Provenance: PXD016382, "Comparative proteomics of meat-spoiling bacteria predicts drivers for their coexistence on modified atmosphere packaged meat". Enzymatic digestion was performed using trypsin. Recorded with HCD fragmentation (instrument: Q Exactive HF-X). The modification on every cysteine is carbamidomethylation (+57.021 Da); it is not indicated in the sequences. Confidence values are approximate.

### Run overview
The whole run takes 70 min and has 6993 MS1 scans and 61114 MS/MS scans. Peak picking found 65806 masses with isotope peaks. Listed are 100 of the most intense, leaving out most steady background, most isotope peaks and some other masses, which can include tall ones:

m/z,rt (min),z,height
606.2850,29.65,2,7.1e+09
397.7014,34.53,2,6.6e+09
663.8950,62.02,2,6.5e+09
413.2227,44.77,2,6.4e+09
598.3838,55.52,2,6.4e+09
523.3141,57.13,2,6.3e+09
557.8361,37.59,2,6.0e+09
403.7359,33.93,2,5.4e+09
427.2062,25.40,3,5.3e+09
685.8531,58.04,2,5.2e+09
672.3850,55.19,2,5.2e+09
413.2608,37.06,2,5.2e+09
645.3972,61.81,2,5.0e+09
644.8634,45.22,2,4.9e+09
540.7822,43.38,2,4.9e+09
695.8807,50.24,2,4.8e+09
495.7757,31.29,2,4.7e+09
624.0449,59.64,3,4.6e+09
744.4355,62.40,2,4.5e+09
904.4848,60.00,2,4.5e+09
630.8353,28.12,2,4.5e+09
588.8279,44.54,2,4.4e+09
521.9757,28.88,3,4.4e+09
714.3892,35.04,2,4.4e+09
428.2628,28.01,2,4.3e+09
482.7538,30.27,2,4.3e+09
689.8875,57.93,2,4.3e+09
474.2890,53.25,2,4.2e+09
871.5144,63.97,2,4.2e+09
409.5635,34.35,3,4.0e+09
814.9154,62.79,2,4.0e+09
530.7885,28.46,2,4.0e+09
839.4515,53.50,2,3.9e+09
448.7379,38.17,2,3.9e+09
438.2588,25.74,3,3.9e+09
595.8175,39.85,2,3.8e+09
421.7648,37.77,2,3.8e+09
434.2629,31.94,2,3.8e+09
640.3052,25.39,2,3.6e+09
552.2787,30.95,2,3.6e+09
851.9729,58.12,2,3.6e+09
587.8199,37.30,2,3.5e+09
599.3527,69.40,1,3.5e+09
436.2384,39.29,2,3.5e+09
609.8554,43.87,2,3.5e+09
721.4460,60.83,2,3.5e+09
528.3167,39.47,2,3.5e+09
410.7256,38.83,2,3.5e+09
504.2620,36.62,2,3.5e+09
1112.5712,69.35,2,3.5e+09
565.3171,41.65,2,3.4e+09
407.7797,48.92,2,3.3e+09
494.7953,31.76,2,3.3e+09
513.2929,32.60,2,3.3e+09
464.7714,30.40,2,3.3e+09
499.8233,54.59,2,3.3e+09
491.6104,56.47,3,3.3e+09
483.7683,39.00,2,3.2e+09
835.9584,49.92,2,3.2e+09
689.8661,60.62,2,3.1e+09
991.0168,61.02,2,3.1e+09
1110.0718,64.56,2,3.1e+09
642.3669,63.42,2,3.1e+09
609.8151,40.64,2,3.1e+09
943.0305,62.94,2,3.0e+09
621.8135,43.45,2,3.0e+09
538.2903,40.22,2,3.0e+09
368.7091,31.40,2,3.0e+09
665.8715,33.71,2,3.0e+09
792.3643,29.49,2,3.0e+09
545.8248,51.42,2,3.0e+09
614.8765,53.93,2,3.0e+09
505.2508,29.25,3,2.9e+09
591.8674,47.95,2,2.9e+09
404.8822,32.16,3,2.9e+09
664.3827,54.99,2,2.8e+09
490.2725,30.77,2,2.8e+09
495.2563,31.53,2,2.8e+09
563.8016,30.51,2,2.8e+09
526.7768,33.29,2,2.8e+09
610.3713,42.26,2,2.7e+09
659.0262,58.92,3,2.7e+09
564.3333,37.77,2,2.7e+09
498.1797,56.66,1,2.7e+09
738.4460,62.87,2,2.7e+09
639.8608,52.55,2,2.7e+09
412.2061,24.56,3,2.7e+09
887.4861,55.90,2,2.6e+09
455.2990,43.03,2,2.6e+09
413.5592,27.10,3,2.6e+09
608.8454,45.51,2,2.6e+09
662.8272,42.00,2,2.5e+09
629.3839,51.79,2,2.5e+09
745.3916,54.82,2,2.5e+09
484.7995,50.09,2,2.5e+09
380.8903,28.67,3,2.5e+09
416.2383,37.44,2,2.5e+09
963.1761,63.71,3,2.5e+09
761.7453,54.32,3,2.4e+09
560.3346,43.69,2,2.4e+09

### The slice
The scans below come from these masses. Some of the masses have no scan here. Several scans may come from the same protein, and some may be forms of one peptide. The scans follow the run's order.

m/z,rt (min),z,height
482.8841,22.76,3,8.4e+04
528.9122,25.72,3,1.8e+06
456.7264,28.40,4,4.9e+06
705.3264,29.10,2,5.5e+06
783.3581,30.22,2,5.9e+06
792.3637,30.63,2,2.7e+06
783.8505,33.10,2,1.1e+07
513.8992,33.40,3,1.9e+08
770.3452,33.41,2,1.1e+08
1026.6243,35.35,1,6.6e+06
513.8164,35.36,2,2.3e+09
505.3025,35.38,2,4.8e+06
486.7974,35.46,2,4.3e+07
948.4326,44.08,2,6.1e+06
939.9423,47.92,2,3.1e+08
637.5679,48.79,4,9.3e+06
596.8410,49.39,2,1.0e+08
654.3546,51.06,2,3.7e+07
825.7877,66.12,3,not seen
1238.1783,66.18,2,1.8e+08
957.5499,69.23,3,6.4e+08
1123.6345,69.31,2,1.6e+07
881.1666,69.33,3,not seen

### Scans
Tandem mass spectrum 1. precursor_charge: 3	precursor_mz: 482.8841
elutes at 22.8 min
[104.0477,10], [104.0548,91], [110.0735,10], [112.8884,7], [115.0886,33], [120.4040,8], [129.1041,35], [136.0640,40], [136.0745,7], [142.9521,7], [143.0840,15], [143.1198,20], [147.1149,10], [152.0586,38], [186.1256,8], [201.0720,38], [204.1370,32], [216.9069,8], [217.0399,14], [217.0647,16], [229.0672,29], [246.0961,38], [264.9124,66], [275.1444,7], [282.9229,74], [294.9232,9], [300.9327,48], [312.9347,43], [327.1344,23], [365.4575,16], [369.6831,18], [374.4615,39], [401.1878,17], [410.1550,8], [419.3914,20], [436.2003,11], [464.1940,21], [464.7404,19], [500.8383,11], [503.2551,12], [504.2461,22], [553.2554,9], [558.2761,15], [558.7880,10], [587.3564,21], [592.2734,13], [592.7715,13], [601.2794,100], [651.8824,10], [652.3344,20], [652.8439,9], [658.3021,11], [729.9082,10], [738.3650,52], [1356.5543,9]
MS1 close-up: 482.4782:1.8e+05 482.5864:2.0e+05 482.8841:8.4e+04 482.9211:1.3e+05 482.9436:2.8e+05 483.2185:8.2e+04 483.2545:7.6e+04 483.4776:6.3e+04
Identified fragments: none
ID: unidentified

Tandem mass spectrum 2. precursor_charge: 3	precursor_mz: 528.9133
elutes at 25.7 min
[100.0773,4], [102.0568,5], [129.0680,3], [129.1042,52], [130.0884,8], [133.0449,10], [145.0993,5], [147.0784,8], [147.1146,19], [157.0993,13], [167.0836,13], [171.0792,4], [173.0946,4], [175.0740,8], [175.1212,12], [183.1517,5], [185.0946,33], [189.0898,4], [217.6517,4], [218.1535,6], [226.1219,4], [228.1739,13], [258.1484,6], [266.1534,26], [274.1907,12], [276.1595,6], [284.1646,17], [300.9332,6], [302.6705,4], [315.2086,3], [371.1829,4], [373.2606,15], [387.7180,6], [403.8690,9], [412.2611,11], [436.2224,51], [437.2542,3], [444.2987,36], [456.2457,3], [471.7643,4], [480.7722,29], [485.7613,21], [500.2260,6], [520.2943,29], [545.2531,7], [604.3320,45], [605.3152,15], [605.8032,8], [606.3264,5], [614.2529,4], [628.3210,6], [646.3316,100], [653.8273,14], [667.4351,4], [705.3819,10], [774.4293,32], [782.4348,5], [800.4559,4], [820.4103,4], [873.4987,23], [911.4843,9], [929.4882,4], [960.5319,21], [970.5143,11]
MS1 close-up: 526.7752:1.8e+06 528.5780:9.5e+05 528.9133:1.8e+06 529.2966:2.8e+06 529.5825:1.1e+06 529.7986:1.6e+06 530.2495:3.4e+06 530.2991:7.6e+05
Identified fragments:
175.1212: y1 +R
274.1907: y2 +V
373.2606: y3 +V
444.2987: y4 +A
604.3320: y5 +C
302.6705: y5 2+
705.3819: y6 +T
820.4103: y7 +D
175.0740: b2 +SS
147.0784: a2
133.0449: C(cam) immonium
ID: SSTSTDANDTCAVVR picked at isotope +1
Conf.: 0.99
Close rivals: nothing close

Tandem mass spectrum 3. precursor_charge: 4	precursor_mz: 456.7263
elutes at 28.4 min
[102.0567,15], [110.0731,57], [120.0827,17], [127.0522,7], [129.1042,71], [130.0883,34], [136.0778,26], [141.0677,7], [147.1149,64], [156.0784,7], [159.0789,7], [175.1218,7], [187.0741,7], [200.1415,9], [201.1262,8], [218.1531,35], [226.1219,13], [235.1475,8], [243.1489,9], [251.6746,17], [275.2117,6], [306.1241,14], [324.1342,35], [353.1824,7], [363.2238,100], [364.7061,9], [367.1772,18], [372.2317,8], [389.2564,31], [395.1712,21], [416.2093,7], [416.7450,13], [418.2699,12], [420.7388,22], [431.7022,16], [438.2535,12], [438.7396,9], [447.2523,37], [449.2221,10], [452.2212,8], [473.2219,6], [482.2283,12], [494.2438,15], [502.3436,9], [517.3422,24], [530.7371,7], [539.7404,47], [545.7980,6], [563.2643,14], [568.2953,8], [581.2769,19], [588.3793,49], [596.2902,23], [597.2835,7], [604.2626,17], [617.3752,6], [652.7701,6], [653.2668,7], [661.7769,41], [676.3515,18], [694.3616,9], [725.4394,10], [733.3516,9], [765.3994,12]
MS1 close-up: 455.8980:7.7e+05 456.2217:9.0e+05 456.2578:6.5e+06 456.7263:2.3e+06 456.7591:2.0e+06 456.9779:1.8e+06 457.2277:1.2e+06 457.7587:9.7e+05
Identified fragments:
147.1149: y1 +K
275.2117: y2 +K
389.2564: y3 +N
502.3436: y4 +I
251.6746: y4 2+
617.3752: y5 +D
449.2221: b3 +REY
596.2902: b4 +F
733.3516: b5 +H
367.1772: b5 2+
431.7022: b6 2+ +E
482.2283: b7 2+ +T
539.7404: b8 2+ +D
604.2626: b9 2+ +E
661.7769: b10 2+ +D
129.1042: y1-H2O
130.0883: y1-NH3
372.2317: y3-NH3
364.7061: y6-H2O 2+
473.2219: b7-H2O 2+
530.7371: b8-H2O 2+
652.7701: b10-H2O 2+
653.2668: b10-NH3 2+
568.2953: a4
452.2212: precursor-H2O 4+
243.1489: internal NK
102.0567: E immonium
110.0731: H immonium
120.0827: F immonium
136.0778: Y immonium
ID: REYFHETDEDINKK
Conf.: 0.99
Close rivals: nothing close

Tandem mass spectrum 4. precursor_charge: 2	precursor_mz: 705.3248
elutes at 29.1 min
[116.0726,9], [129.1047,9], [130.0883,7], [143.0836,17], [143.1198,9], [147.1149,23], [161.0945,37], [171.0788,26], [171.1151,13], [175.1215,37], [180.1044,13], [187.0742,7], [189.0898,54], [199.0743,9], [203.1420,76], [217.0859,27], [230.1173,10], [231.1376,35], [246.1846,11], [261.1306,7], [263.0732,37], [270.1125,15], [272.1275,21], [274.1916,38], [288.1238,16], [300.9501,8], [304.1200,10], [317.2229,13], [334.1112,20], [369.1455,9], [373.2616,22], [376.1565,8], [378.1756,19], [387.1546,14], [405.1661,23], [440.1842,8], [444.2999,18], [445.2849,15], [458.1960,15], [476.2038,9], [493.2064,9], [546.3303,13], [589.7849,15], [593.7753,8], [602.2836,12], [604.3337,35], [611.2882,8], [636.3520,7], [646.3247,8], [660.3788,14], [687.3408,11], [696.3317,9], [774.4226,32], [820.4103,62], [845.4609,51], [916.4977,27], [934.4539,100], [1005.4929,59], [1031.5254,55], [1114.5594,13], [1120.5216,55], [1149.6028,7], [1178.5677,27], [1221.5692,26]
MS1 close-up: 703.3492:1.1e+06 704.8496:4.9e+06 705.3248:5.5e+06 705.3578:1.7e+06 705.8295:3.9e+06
Identified fragments:
175.1215: y1 +R
274.1916: y2 +V
373.2616: y3 +V
444.2999: y4 +A
604.3337: y5 +C
820.4103: y7 +DT
934.4539: y8 +N
1005.4929: y9 +A
1120.5216: y10 +D
1221.5692: y11 +T
611.2882: y11 2+
189.0898: b2 +TS
405.1661: b4 +TD
476.2038: b5 +A
602.2836: y11-H2O 2+
171.0788: b2-H2O
272.1275: b3-H2O
387.1546: b4-H2O
458.1960: b5-H2O
161.0945: a2
696.3317: precursor-H2O 2+
143.1198: internal AV-CO
171.1151: internal AV
187.0742: internal DA
199.0743: internal TD-H2O
217.0859: internal TD
270.1125: internal TDA-H2O
288.1238: internal TDA
304.1200: internal STD
ID: TSTDANDTCAVVR
Conf.: 0.90
Close rivals: nothing close

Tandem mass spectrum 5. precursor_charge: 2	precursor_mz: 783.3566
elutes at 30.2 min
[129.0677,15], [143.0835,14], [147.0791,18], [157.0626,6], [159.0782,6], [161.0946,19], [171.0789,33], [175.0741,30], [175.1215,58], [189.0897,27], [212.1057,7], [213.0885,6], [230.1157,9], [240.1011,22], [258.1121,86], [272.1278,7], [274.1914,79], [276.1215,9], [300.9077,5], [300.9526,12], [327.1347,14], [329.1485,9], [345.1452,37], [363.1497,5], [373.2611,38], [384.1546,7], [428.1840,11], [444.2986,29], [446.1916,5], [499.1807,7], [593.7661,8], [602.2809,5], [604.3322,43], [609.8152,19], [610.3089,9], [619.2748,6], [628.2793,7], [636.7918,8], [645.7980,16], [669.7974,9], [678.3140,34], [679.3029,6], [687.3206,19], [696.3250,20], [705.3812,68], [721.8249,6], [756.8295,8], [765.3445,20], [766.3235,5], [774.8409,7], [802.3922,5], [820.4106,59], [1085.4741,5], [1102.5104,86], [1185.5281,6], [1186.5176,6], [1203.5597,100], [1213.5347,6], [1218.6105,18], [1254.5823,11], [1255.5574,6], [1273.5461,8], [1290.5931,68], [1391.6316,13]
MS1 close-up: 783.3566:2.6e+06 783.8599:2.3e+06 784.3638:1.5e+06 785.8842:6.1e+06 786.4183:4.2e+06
Against scan 4, the neutral mass is about 156.06 Da heavier. Shared peaks include scan 4's y1, y2, y3, y4, y5 and y7.
Identified fragments:
175.1215: y1 +R
274.1914: y2 +V
373.2611: y3 +V
444.2986: y4 +A
604.3322: y5 +C
705.3812: y6 +T
820.4106: y7 +D
1102.5104: y10 +D(-18.01)AN
1203.5597: y11 +T
602.2809: y11 2+
1290.5931: y12 +S
645.7980: y12 2+
1391.6316: y13 +T
696.3250: y13 2+
175.0741: b2 +SS
276.1215: b3 +T
802.3922: y7-H2O
1085.4741: y10-NH3
593.7661: y11-NH3 2+
636.7918: y12-H2O 2+
687.3206: y13-H2O 2+
157.0626: b2-H2O
258.1121: b3-H2O
345.1452: b4-H2O
446.1916: b5-H2O
147.0791: a2
774.8409: precursor-NH3 2+
161.0946: internal ST-CO
171.0789: internal ST-H2O
189.0897: internal ST
384.1546: internal TD(-18.01)AN
ID: SSTSTD(-18.01)ANDTCAVVR
Conf.: 0.75
Close rivals: SSTSTDAND(-18.01)TCAVVR (0.05)

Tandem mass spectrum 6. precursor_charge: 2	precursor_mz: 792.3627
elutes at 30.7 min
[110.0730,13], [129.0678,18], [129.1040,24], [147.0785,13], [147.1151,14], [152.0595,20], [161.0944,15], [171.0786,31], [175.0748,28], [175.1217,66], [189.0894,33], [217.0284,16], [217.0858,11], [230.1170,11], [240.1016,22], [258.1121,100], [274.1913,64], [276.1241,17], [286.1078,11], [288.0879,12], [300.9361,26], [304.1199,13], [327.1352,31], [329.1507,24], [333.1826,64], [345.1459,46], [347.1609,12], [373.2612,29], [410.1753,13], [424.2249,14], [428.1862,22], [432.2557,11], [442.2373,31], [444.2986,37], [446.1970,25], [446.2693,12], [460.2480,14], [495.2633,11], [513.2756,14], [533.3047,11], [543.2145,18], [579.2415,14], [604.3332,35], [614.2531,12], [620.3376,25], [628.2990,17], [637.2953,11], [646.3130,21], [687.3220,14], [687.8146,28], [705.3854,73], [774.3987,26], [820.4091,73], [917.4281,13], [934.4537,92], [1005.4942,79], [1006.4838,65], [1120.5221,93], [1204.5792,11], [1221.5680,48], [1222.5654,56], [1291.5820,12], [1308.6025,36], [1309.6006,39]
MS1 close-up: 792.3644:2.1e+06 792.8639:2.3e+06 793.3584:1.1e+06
Relative to scan 4, this peptide measures about 174.08 Da heavier. Shared peaks include scan 4's y3, y4, y5, y7, y8, y9, y10 and y11.
Identified fragments:
175.1217: y1 +R
274.1913: y2 +V
373.2612: y3 +V
444.2986: y4 +A
604.3332: y5 +C
705.3854: y6 +T
820.4091: y7 +D
934.4537: y8 +N
1005.4942: y9 +A
1120.5221: y10 +D
1221.5680: y11 +T
1308.6025: y12 +S
175.0748: b2 +SS
276.1241: b3 +T
917.4281: y8-NH3
1291.5820: y12-NH3
258.1121: b3-H2O
345.1459: b4-H2O
446.1970: b5-H2O
147.0785: a2
161.0944: internal ST-CO
171.0786: internal ST-H2O
189.0894: internal ST
217.0858: internal TD
286.1078: internal STD-H2O
304.1199: internal STD
1222.5654: y11 isotope
1309.6006: y12 isotope
ID: SSTSTDANDTCAVVR
Conf.: 0.99
Close rivals: nothing close

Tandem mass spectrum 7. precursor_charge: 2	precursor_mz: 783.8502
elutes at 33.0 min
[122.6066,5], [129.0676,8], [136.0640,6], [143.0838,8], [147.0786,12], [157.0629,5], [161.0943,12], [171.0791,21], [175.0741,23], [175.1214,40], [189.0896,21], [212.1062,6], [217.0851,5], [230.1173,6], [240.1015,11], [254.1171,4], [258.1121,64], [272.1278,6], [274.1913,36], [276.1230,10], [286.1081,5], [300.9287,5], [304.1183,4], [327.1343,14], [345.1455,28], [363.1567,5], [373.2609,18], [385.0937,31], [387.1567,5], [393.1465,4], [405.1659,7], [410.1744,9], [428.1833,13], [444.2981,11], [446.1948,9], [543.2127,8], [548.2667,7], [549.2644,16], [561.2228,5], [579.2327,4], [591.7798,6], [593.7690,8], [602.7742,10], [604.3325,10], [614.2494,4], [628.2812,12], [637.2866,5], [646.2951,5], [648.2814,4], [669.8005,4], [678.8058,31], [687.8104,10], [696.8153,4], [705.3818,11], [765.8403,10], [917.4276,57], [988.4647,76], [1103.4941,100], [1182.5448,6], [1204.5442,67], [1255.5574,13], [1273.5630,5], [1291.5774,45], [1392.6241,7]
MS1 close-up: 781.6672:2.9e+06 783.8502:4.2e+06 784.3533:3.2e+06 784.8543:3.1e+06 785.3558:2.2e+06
Against scan 6, this peptide measures about 17.03 Da lighter. The peaks in common include that scan's b2, b3, y1, y2, y3, y4, y5 and y6. Moved by the same mass: that scan's y8 to 917.4276, y9 to 988.4647, y10 to 1103.4941, y11 to 1204.5442, y12 to 1291.5774.
Identified fragments:
175.1214: y1 +R
274.1913: y2 +V
373.2609: y3 +V
444.2981: y4 +A
604.3325: y5 +C
705.3818: y6 +T
917.4276: y8 +N(-17.03)D
988.4647: y9 +A
1103.4941: y10 +D
1204.5442: y11 +T
602.7742: y11 2+
1291.5774: y12 +S
646.2951: y12 2+
1392.6241: y13 +T
696.8153: y13 2+
175.0741: b2 +SS
276.1230: b3 +T
363.1567: b4 +S
579.2327: b6 +TD
593.7690: y11-H2O 2+
1273.5630: y12-H2O
637.2866: y12-H2O 2+
687.8104: y13-H2O 2+
157.0629: b2-H2O
258.1121: b3-H2O
345.1455: b4-H2O
446.1948: b5-H2O
561.2228: b6-H2O
147.0786: a2
161.0943: internal ST-CO
171.0791: internal ST-H2O
189.0896: internal ST
217.0851: internal TD
286.1081: internal STD-H2O
304.1183: internal STD
405.1659: internal TSTD
ID: SSTSTDAN(-17.03)DTCAVVR
Conf.: 0.75
Close rivals: nothing close

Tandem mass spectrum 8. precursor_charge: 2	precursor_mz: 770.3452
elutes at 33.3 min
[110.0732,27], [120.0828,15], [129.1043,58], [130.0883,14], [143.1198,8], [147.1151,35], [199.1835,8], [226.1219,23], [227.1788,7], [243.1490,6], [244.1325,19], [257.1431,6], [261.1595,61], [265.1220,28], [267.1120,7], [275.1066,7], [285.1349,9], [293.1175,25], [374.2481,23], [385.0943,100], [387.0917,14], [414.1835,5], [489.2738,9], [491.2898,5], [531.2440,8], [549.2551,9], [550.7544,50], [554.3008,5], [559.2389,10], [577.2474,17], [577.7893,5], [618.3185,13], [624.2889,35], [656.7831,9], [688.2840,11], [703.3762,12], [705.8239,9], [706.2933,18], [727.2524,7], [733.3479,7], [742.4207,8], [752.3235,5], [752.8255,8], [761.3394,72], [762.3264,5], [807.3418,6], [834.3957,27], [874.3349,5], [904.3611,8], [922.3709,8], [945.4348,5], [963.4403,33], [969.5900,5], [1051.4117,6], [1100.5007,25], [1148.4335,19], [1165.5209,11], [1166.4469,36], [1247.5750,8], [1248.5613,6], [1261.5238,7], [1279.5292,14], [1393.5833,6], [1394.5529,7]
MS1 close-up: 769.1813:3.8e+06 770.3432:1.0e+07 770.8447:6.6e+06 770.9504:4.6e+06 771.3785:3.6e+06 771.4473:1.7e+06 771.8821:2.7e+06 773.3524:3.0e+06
Identified fragments:
147.1151: y1 +K
261.1595: y2 +N
374.2481: y3 +I
489.2738: y4 +D
618.3185: y5 +E
733.3479: y6 +D
834.3957: y7 +T
963.4403: y8 +E
1100.5007: y9 +H
550.7544: y9 2+
1247.5750: y10 +F
624.2889: y10 2+
705.8239: y11 2+ +Y
293.1175: b2 +EY
577.2474: b4 +FH
706.2933: b5 +E
807.3418: b6 +T
922.3709: b7 +D
1051.4117: b8 +E
1166.4469: b9 +D
1279.5292: b10 +I
1393.5833: b11 +N
129.1043: y1-H2O
130.0883: y1-NH3
243.1490: y2-H2O
244.1325: y2-NH3
945.4348: y8-H2O
275.1066: b2-H2O
559.2389: b4-H2O
688.2840: b5-H2O
904.3611: b7-H2O
1148.4335: b9-H2O
1261.5238: b10-H2O
265.1220: a2
549.2551: a4
761.3394: precursor-H2O 2+
267.1120: internal HE
414.1835: internal FHE
110.0732: H immonium
120.0828: F immonium
ID: EYFHETDEDINK
Conf.: 0.99
Close rivals: nothing close

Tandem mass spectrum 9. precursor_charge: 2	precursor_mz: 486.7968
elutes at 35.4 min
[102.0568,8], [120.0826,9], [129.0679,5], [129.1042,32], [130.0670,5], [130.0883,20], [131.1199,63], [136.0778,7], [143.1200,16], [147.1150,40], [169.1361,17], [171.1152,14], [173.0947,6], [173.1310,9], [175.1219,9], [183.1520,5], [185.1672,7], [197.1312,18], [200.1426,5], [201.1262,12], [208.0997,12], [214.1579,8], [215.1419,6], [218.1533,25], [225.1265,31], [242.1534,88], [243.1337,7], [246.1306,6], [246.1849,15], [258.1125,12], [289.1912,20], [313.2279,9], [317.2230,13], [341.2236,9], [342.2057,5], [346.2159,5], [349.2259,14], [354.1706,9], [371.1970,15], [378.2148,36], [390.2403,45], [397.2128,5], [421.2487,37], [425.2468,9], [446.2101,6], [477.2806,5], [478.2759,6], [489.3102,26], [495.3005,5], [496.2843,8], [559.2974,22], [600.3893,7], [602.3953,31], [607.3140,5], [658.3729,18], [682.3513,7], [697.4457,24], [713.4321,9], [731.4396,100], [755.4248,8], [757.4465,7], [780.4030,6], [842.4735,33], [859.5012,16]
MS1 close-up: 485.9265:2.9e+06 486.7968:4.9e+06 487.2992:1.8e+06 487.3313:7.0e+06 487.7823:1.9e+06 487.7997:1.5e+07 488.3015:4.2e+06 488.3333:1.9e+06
Identified fragments:
147.1150: y1 +K
218.1533: y2 +A
289.1912: y3 +A
390.2403: y4 +T
489.3102: y5 +V
602.3953: y6 +L
731.4396: y7 +E
859.5012: y8 +Q
242.1534: b2 +LQ
371.1970: b3 +E
129.1042: y1-H2O
130.0883: y1-NH3
200.1426: y2-H2O
201.1262: y2-NH3
713.4321: y7-H2O
842.4735: y8-NH3
421.2487: y8-H2O 2+
225.1265: b2-NH3
354.1706: b3-NH3
214.1579: a2
173.0947: internal TA
258.1125: internal QE
342.2057: internal ELV
102.0568: E immonium
ID: LQELVTAAK
Conf.: 0.99
Close rivals: nothing close

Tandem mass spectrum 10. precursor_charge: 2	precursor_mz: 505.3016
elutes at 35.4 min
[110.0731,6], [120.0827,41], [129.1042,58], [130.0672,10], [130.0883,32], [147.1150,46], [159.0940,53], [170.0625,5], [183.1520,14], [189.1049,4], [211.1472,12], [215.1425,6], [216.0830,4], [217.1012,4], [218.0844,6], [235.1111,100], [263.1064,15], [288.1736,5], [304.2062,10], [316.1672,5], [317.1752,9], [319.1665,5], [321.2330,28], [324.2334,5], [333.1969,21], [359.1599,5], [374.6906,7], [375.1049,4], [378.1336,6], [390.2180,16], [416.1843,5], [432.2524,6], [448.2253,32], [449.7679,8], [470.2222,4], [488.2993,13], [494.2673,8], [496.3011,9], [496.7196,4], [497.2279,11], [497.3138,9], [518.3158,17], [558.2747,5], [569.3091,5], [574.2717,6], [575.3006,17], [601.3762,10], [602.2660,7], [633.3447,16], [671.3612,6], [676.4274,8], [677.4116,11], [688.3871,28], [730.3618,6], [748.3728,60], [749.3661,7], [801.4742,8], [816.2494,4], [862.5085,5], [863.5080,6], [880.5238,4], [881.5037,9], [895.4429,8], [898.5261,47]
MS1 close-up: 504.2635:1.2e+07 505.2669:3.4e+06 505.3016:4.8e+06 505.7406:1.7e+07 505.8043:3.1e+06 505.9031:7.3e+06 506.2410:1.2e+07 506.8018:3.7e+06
Identified fragments: none
ID: no reliable match

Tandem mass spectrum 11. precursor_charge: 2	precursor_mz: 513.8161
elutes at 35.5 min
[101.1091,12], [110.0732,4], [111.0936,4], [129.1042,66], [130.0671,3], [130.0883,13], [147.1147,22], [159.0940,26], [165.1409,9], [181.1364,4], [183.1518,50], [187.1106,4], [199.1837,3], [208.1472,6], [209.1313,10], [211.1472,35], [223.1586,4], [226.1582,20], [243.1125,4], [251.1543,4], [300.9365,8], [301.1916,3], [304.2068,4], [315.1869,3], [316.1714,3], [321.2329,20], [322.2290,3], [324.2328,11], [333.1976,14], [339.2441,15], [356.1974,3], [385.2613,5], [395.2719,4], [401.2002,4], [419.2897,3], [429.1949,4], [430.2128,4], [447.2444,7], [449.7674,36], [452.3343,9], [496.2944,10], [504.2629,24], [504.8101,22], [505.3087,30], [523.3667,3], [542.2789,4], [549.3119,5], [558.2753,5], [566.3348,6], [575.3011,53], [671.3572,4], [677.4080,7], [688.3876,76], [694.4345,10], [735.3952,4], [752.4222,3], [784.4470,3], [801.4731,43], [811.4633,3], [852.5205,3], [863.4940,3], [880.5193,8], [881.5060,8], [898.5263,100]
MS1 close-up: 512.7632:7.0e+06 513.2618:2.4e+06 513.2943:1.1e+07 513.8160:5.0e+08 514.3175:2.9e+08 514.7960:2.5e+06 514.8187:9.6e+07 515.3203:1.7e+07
Identified fragments:
147.1147: y1 +K
333.1976: y2 +W
447.2444: y3 +N
504.2629: y4 +G
575.3011: y5 +A
688.3876: y6 +I
801.4731: y7 +I
898.5263: y8 +P
449.7674: y8 2+
226.1582: b2 +KP
339.2441: b3 +I
452.3343: b4 +I
523.3667: b5 +A
694.4345: b7 +GN
880.5193: b8 +W
129.1042: y1-H2O
130.0883: y1-NH3
315.1869: y2-H2O
316.1714: y2-NH3
430.2128: y3-NH3
558.2753: y5-NH3
671.3572: y6-NH3
784.4470: y7-NH3
881.5060: y8-NH3
208.1472: b2-H2O
209.1313: b2-NH3
321.2329: b3-H2O
677.4080: b7-NH3
863.4940: b8-NH3
101.1091: a1
852.5205: a8
504.8101: precursor-H2O 2+
183.1518: internal PI-CO
211.1472: internal PI
243.1125: internal AGN
324.2328: internal PII
356.1974: internal IAGN
395.2719: internal PIIA
429.1949: internal AGNW
566.3348: internal PIIAGN
159.0940: W immonium
ID: KPIIAGNWK
Conf.: 0.99
Close rivals: nothing close

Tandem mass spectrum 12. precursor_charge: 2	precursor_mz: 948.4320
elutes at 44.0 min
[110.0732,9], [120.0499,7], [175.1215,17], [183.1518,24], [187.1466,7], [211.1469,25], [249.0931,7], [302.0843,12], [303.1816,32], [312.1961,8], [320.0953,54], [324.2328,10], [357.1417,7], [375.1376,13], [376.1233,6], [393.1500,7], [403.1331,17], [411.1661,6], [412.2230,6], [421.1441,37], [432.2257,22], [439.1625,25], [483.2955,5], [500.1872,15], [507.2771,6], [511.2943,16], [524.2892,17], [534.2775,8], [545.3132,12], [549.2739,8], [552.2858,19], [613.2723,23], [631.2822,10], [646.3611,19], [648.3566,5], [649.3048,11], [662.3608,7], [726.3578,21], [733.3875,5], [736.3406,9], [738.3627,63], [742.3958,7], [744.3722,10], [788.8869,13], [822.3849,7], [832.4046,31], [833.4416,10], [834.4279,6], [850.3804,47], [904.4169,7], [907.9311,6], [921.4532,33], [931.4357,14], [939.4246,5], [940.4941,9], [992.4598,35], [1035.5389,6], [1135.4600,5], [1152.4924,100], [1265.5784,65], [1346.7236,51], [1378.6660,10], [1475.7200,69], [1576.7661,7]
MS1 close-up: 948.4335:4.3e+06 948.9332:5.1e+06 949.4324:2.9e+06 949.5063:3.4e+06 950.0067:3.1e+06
Identified fragments:
175.1215: y1 +R
303.1816: y2 +Q
432.2257: y3 +E
545.3132: y4 +L
646.3611: y5 +T
992.4598: y8 +CGE
1152.4924: y9 +C
1265.5784: y10 +I
1378.6660: y11 +I
1475.7200: y12 +P
738.3627: y12 2+
1576.7661: y13 +T
788.8869: y13 2+
320.0953: b3 +N(+0.98)GM(+15.99)
421.1441: b4 +T
631.2822: b6 +PI
744.3722: b7 +I
1135.4600: y9-NH3
302.0843: b3-H2O
403.1331: b4-H2O
500.1872: b5-H2O
613.2723: b6-H2O
726.3578: b7-H2O
393.1500: a4
939.4246: precursor-H2O 2+
183.1518: internal PI-CO
211.1469: internal PI
249.0931: internal M(+15.99)T
312.1961: internal TPI
324.2328: internal PII
ID: N(+0.98)GM(+15.99)TPIICCGETLEQR
Conf.: 0.99
Close rivals: nothing close

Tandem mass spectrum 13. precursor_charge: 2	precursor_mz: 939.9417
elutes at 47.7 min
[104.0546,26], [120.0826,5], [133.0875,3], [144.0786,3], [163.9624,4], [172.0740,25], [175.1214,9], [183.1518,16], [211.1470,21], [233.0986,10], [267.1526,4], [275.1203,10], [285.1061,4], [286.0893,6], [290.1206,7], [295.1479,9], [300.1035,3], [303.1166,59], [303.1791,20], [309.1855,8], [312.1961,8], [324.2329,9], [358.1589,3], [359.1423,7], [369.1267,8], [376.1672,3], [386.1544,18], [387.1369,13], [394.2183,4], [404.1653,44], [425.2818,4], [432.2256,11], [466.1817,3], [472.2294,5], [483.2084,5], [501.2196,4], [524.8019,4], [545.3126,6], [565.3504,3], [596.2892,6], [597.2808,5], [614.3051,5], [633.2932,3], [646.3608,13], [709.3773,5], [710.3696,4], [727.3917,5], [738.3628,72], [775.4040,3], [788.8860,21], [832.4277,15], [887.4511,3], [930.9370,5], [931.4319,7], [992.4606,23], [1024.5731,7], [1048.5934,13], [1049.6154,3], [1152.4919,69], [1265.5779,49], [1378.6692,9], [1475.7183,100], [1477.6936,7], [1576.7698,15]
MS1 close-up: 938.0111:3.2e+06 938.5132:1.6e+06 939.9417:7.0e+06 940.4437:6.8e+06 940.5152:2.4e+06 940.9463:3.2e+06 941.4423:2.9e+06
Compared with scan 12, the neutral mass is about 16.98 Da lighter. Shared peaks include scan 12's y8, y9, y10, y11, y12, y12 2+, y13 and y13 2+. Shifted by that mass: scan 12's b3 to 303.1166, b4 to 404.1653, b6 to 614.3051, b7 to 727.3917.
Identified fragments:
175.1214: y1 +R
303.1791: y2 +Q
432.2256: y3 +E
545.3126: y4 +L
646.3608: y5 +T
775.4040: y6 +E
832.4277: y7 +G
992.4606: y8 +C
1152.4919: y9 +C
1265.5779: y10 +I
633.2932: y10 2+
1378.6692: y11 +I
1475.7183: y12 +P
738.3628: y12 2+
1576.7698: y13 +T
788.8860: y13 2+
172.0740: b2 +NG
303.1166: b3 +M
404.1653: b4 +T
501.2196: b5 +P
614.3051: b6 +I
727.3917: b7 +I
285.1061: b3-H2O
286.0893: b3-NH3
386.1544: b4-H2O
387.1369: b4-NH3
483.2084: b5-H2O
596.2892: b6-H2O
597.2808: b6-NH3
709.3773: b7-H2O
710.3696: b7-NH3
144.0786: a2
275.1203: a3
376.1672: a4
930.9370: precursor-H2O 2+
931.4319: precursor-NH3 2+
183.1518: internal PI-CO
211.1470: internal PI
233.0986: internal MT
290.1206: internal GMT
312.1961: internal TPI
324.2329: internal PII
425.2818: internal TPII
104.0546: M immonium
ID: NGMTPIICCGETLEQR
Conf.: 0.99
Close rivals: nothing close

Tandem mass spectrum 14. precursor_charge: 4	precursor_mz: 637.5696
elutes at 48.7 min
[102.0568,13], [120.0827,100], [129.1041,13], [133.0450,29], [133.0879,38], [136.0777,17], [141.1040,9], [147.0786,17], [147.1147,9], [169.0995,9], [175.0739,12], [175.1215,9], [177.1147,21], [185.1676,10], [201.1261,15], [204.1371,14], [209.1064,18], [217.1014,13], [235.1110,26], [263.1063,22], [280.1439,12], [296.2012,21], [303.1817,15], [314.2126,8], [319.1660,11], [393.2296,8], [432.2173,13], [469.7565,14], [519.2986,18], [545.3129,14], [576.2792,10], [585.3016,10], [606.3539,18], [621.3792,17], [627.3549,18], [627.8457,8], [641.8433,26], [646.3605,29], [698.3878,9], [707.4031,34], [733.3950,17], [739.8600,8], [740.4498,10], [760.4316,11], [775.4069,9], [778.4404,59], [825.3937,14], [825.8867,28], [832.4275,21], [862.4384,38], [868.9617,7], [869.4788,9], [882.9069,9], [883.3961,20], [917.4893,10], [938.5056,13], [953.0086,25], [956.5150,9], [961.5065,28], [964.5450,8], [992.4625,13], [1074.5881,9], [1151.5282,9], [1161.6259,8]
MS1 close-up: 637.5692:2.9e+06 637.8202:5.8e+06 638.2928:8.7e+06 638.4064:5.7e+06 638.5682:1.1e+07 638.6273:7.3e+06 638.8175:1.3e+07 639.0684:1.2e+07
Against scan 12, this peptide measures about 651.40 Da heavier. Recurring here: that scan's y1, y2, y4, y5 and y8.
Identified fragments:
175.1215: y1 +R
303.1817: y2 +Q
545.3129: y4 +LE
646.3605: y5 +T
775.4069: y6 +E
832.4275: y7 +G
992.4625: y8 +C
209.1064: b2 +AH
280.1439: b3 +A
393.2296: b4 +I
585.3016: b11 2+
641.8433: b12 2+ +I
698.3878: b13 2+ +I
102.0568: E immonium
120.0827: F immonium
133.0450: C(cam) immonium
ID: AHAIFKN(+0.98)GMTPIICCGETLEQR
Conf.: 0.90
Close rivals: nothing close

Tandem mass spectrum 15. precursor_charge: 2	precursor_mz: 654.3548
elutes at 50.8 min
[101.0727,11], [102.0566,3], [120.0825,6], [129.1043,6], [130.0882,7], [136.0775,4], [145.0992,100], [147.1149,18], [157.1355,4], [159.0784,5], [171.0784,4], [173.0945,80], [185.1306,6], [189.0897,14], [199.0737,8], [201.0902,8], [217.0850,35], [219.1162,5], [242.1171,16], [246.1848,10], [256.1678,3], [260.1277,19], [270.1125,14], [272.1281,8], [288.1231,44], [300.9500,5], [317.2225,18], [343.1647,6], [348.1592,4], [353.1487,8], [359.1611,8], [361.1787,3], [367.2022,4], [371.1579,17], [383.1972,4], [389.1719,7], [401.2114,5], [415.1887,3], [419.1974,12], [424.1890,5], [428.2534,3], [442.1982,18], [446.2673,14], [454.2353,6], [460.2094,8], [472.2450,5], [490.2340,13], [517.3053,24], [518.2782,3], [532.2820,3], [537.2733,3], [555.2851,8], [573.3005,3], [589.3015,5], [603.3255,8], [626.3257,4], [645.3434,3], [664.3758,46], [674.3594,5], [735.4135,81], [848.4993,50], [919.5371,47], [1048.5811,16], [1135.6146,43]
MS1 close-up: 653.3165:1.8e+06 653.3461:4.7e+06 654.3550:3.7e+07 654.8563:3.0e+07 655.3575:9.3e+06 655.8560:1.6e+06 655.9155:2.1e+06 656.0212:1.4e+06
Identified fragments:
147.1149: y1 +K
246.1848: y2 +V
317.2225: y3 +A
446.2673: y4 +E
517.3053: y5 +A
664.3758: y6 +F
735.4135: y7 +A
848.4993: y8 +L
919.5371: y9 +A
1048.5811: y10 +E
1135.6146: y11 +S
173.0945: b2 +TA
260.1277: b3 +S
389.1719: b4 +E
460.2094: b5 +A
573.3005: b6 +L
129.1043: y1-H2O
130.0882: y1-NH3
428.2534: y4-H2O
242.1171: b3-H2O
371.1579: b4-H2O
442.1982: b5-H2O
555.2851: b6-H2O
626.3257: b7-H2O
145.0992: a2
361.1787: a4
645.3434: precursor-H2O 2+
157.1355: internal AL-CO
159.0784: internal AS
185.1306: internal AL
189.0897: internal SE-CO
199.0737: internal SE-H2O
201.0902: internal EA
217.0850: internal SE
219.1162: internal AF
256.1678: internal ALA
270.1125: internal ASE-H2O
272.1281: internal AEA
288.1231: internal ASE
348.1592: internal FAE
359.1611: internal ASEA
401.2114: internal SEAL
419.1974: internal AFAE
102.0566: E immonium
120.0825: F immonium
ID: TASEALAFAEAVK
Conf.: 0.99
Close rivals: nothing close

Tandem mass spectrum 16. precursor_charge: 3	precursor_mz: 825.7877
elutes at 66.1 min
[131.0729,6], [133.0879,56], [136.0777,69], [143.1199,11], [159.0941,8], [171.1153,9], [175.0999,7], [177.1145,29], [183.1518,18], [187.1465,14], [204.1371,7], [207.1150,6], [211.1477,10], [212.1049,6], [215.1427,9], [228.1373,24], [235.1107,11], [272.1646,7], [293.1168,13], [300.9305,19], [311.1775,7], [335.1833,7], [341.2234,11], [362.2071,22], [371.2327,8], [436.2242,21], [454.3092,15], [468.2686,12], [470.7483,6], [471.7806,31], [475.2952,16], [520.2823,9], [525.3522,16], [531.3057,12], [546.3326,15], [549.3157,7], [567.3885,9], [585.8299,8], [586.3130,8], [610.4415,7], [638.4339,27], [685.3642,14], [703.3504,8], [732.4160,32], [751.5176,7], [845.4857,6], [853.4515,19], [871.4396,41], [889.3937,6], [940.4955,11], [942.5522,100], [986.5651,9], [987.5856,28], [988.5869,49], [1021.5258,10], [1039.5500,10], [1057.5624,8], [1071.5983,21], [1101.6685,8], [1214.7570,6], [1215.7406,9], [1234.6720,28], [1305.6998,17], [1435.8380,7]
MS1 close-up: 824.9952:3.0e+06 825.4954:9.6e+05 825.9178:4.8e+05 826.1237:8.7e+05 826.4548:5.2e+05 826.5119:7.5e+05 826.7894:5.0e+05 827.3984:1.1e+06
Identified fragments:
204.1371: y2 +GK
362.2071: y4 +GT
475.2952: y5 +I
546.3326: y6 +A
732.4160: y7 +W
942.5522: y9 +PI
471.7806: y9 2+
1071.5983: y10 +E
1234.6720: y11 +Y
1305.6998: y12 +A
171.1153: b2 +GL
685.3642: b7
1057.5624: b11
311.1775: b4-H2O
853.4515: b9-H2O
940.4955: b10-H2O
1039.5500: b11-H2O
143.1199: a2
183.1518: internal PI-CO
207.1150: internal AY-CO
211.1477: internal PI
228.1373: internal QV
235.1107: internal AY
272.1646: internal LSA
293.1168: internal YE
371.2327: internal SVLA
468.2686: internal PIWA
136.0777: Y immonium
159.0941: W immonium
ID: GLSAEQVSVSVLAYEPIWAIGTGK
Conf.: 0.99
Close rivals: nothing close

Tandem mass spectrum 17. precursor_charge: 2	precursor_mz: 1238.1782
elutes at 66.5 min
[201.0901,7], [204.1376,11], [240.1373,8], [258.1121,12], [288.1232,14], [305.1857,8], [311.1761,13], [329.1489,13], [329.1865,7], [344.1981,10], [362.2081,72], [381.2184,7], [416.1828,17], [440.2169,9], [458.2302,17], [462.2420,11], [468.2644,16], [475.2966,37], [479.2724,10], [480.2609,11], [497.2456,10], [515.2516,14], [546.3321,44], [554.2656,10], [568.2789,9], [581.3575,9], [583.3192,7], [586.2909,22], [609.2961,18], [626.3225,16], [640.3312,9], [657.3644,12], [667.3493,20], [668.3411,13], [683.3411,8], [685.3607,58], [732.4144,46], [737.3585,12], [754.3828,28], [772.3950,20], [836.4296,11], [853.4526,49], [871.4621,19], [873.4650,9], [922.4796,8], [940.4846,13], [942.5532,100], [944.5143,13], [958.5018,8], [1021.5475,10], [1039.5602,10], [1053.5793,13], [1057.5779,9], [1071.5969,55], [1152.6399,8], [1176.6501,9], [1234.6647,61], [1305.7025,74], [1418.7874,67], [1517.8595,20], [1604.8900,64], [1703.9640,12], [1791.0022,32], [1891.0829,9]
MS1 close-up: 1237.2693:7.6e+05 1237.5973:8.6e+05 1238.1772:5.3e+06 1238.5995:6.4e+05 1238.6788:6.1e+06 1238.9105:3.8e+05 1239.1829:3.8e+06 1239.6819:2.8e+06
The same neutral mass as scan 16, at another charge and at about the same time. Shared peaks include scan 16's y4, y5, y6, y7, y9, y10, y11 and y12.
Identified fragments:
204.1376: y2 +GK
305.1857: y3 +T
362.2081: y4 +G
475.2966: y5 +I
546.3321: y6 +A
732.4144: y7 +W
942.5532: y9 +PI
1071.5969: y10 +E
1234.6647: y11 +Y
1305.7025: y12 +A
1418.7874: y13 +L
1517.8595: y14 +V
1604.8900: y15 +S
1703.9640: y16 +V
1791.0022: y17 +S
329.1865: b4
458.2302: b5 +E
586.2909: b6 +Q
685.3607: b7 +V
772.3950: b8 +S
871.4621: b9 +V
958.5018: b10 +S
344.1981: y4-H2O
1053.5793: y10-H2O
240.1373: b3-H2O
311.1761: b4-H2O
440.2169: b5-H2O
568.2789: b6-H2O
667.3493: b7-H2O
668.3411: b7-NH3
754.3828: b8-H2O
853.4526: b9-H2O
940.4846: b10-H2O
1039.5602: b11-H2O
1152.6399: b12-H2O
657.3644: a7
201.0901: internal AE
258.1121: internal EQ
288.1232: internal SAE
329.1489: internal AEQ
416.1828: internal SAEQ
468.2644: internal PIWA
ID: GLSAEQVSVSVLAYEPIWAIGTGK
Conf.: 0.99
Close rivals: nothing close

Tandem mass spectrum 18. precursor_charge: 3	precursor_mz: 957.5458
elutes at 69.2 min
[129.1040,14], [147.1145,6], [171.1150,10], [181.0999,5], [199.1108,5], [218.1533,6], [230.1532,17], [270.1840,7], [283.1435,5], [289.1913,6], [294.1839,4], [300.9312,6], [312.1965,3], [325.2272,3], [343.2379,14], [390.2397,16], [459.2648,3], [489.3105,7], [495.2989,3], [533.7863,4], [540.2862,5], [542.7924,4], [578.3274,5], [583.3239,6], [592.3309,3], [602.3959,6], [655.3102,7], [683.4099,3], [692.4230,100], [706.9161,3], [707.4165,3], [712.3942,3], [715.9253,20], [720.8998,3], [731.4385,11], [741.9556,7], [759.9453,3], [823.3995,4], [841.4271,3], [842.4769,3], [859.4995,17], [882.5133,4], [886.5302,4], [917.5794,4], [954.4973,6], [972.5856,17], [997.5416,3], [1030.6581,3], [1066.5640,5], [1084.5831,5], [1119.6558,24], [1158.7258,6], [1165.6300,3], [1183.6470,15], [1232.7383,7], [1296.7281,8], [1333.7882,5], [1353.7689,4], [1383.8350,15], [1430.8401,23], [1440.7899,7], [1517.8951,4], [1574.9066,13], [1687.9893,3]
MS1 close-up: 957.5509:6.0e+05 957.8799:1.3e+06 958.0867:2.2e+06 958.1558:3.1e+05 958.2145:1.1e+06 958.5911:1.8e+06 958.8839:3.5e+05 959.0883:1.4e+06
Compared with scan 9, this peptide measures about 1898.04 Da heavier. Shared peaks include that scan's y1, y2, y3, y4, y5, y6, y7 and y8.
Identified fragments:
147.1145: y1 +K
218.1533: y2 +A
289.1913: y3 +A
390.2397: y4 +T
489.3105: y5 +V
602.3959: y6 +L
731.4385: y7 +E
859.4995: y8 +Q
972.5856: y9 +L
1119.6558: y10 +F
1232.7383: y11 +L
1333.7882: y12 +T
1430.8401: y13 +P
715.9253: y13 2+
1574.9066: y15 +GS
1687.9893: y16 +I
230.1532: b2 +TK
343.2379: b3 +I
882.5133: b9
997.5416: b10 +D
1084.5831: b11 +S
542.7924: b11 2+
1183.6470: b12 +V
592.3309: b12 2+
1296.7281: b13 +I
1353.7689: b14 +G
1440.7899: b15 +S
720.8998: b15 2+
129.1040: y1-H2O
842.4769: y8-NH3
706.9161: y13-H2O 2+
707.4165: y13-NH3 2+
325.2272: b3-H2O
1066.5640: b11-H2O
533.7863: b11-H2O 2+
1165.6300: b12-H2O
583.3239: b12-H2O 2+
171.1150: internal AV
181.0999: internal PT-H2O
199.1108: internal PT
270.1840: internal VIG
283.1435: internal PAN
294.1839: internal PTL-H2O
312.1965: internal PTL
459.2648: internal PTLF
540.2862: internal PANSAV
ID: TKIPANSAVDSVIGSPTLFLQELVTAAK
Conf.: 0.99
Close rivals: nothing close

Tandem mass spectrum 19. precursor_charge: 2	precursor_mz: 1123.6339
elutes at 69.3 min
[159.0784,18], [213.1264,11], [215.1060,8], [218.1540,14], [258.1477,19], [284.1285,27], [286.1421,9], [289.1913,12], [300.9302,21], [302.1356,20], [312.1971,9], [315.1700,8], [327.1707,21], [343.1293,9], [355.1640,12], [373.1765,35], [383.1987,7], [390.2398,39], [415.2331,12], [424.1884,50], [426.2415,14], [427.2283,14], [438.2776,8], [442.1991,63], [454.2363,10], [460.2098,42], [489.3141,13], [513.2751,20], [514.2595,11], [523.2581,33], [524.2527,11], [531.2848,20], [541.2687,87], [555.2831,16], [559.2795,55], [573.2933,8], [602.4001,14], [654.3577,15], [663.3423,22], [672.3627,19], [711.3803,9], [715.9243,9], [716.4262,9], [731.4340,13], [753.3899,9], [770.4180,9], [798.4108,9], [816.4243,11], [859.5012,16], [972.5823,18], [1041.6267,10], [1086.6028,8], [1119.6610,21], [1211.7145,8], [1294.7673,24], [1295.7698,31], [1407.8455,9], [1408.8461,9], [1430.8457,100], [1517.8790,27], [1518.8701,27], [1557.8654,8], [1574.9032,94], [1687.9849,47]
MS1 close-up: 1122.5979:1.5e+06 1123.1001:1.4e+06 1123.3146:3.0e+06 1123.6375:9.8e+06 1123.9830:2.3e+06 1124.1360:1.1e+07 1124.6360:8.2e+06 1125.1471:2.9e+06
Compared with scan 18, this peptide measures about 624.36 Da lighter. Shared peaks include that scan's y7, y8, y9, y10, y13, y13 2+, y15 and y16. Shifted by that mass: scan 18's b9 to 258.1477 (b3 here), b10 to 373.1765 (b4 here), b11 to 460.2098 (b5 here), b12 to 559.2795 (b6 here), b13 to 672.3627 (b7 here).
Identified fragments:
218.1540: y2 +AK
289.1913: y3 +A
390.2398: y4 +T
489.3141: y5 +V
602.4001: y6 +L
731.4340: y7 +E
859.5012: y8 +Q
972.5823: y9 +L
1119.6610: y10 +F
1430.8457: y13 +PTL
715.9243: y13 2+
1517.8790: y14 +S
1574.9032: y15 +G
1687.9849: y16 +I
159.0784: b2 +SA
258.1477: b3 +V
373.1765: b4 +D
460.2098: b5 +S
559.2795: b6 +V
672.3627: b7 +I
816.4243: b9 +GS
1557.8654: y15-NH3
355.1640: b4-H2O
442.1991: b5-H2O
541.2687: b6-H2O
654.3577: b7-H2O
711.3803: b8-H2O
798.4108: b9-H2O
531.2848: a6
215.1060: internal VD
286.1421: internal AVD
312.1971: internal PTL
716.4262: y13 2+ isotope
1518.8701: y14 isotope
ID: SAVDSVIGSPTLFLQELVTAAK
Conf.: 0.99
Close rivals: nothing close

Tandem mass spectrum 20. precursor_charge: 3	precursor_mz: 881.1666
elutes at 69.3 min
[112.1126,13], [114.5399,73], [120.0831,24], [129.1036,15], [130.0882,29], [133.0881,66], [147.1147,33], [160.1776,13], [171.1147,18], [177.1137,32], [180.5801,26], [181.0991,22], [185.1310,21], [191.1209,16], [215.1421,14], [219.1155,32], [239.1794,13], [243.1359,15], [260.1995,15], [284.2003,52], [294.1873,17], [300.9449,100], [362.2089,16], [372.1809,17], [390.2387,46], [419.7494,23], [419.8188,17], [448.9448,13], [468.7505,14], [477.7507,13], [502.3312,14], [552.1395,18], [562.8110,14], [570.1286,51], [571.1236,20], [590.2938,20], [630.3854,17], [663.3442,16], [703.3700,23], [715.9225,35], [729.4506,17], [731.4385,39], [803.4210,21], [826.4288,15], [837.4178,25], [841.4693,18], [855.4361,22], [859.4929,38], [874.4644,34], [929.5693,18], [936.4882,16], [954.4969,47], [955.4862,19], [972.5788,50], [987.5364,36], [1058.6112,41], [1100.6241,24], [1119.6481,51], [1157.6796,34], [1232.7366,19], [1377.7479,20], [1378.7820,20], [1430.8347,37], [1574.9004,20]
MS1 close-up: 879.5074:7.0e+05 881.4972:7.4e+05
Compared with scan 18, this peptide measures about 229.14 Da lighter. Recurring here: scan 18's y7, y8, y9, y10, y11, y13, y13 2+ and y15. Moved by the same mass: that scan's b11 to 855.4361 (b9 here), b12 to 954.4969 (b10 here).
Identified fragments:
147.1147: y1 +K
390.2387: y4 +TAA
731.4385: y7 +ELV
859.4929: y8 +Q
972.5788: y9 +L
1119.6481: y10 +F
1232.7366: y11 +L
1430.8347: y13 +PT
715.9225: y13 2+
1574.9004: y15 +GS
855.4361: b9
954.4969: b10 +V
129.1036: y1-H2O
130.0882: y1-NH3
837.4178: b9-H2O
936.4882: b10-H2O
362.2089: internal TLF
120.0831: F immonium
ID: IPANSAVDSVIGSPTLFLQELVTAAK
Conf.: 0.90
Close rivals: nothing close

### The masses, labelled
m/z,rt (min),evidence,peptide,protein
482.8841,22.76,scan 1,unknown,-
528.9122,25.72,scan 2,SSTSTDANDTCAVVR picked at isotope +1,tpiA
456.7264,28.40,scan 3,REYFHETDEDINKK,tpiA
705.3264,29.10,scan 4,TSTDANDTCAVVR,tpiA
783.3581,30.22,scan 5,SSTSTD(-18.01)ANDTCAVVR (site uncertain),tpiA
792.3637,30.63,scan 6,SSTSTDANDTCAVVR,tpiA
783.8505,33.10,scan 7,SSTSTDAN(-17.03)DTCAVVR (uncertain),"tpiA, if the peptide is right"
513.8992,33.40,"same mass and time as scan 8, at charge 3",EYFHETDEDINK,tpiA
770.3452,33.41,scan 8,EYFHETDEDINK,tpiA
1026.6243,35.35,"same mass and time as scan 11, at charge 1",KPIIAGNWK,tpiA
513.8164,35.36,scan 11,KPIIAGNWK,tpiA
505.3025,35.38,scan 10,unknown,-
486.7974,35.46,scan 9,LQELVTAAK,tpiA
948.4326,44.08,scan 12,N(+0.98)GM(+15.99)TPIICCGETLEQR,tpiA
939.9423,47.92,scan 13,NGMTPIICCGETLEQR,tpiA
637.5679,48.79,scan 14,AHAIFKN(+0.98)GMTPIICCGETLEQR,tpiA
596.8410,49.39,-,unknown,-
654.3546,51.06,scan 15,TASEALAFAEAVK,tpiA
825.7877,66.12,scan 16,GLSAEQVSVSVLAYEPIWAIGTGK,tpiA
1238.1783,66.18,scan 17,GLSAEQVSVSVLAYEPIWAIGTGK,tpiA
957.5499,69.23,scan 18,TKIPANSAVDSVIGSPTLFLQELVTAAK,tpiA
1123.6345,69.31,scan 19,SAVDSVIGSPTLFLQELVTAAK,tpiA
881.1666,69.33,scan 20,IPANSAVDSVIGSPTLFLQELVTAAK,tpiA

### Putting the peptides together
- Scans 2, 3, 4, 5, 6, 8, 9, 11, 12, 13, 14, 15, 16, 17, 18, 19 and 20: 13 peptides of Triosephosphate isomerase (tpiA, A0A2R7ZY68). These scans cover residues 3-11, 15-55, 99-134 and 153-191 of its 251 residues. Scan 7 may belong here too.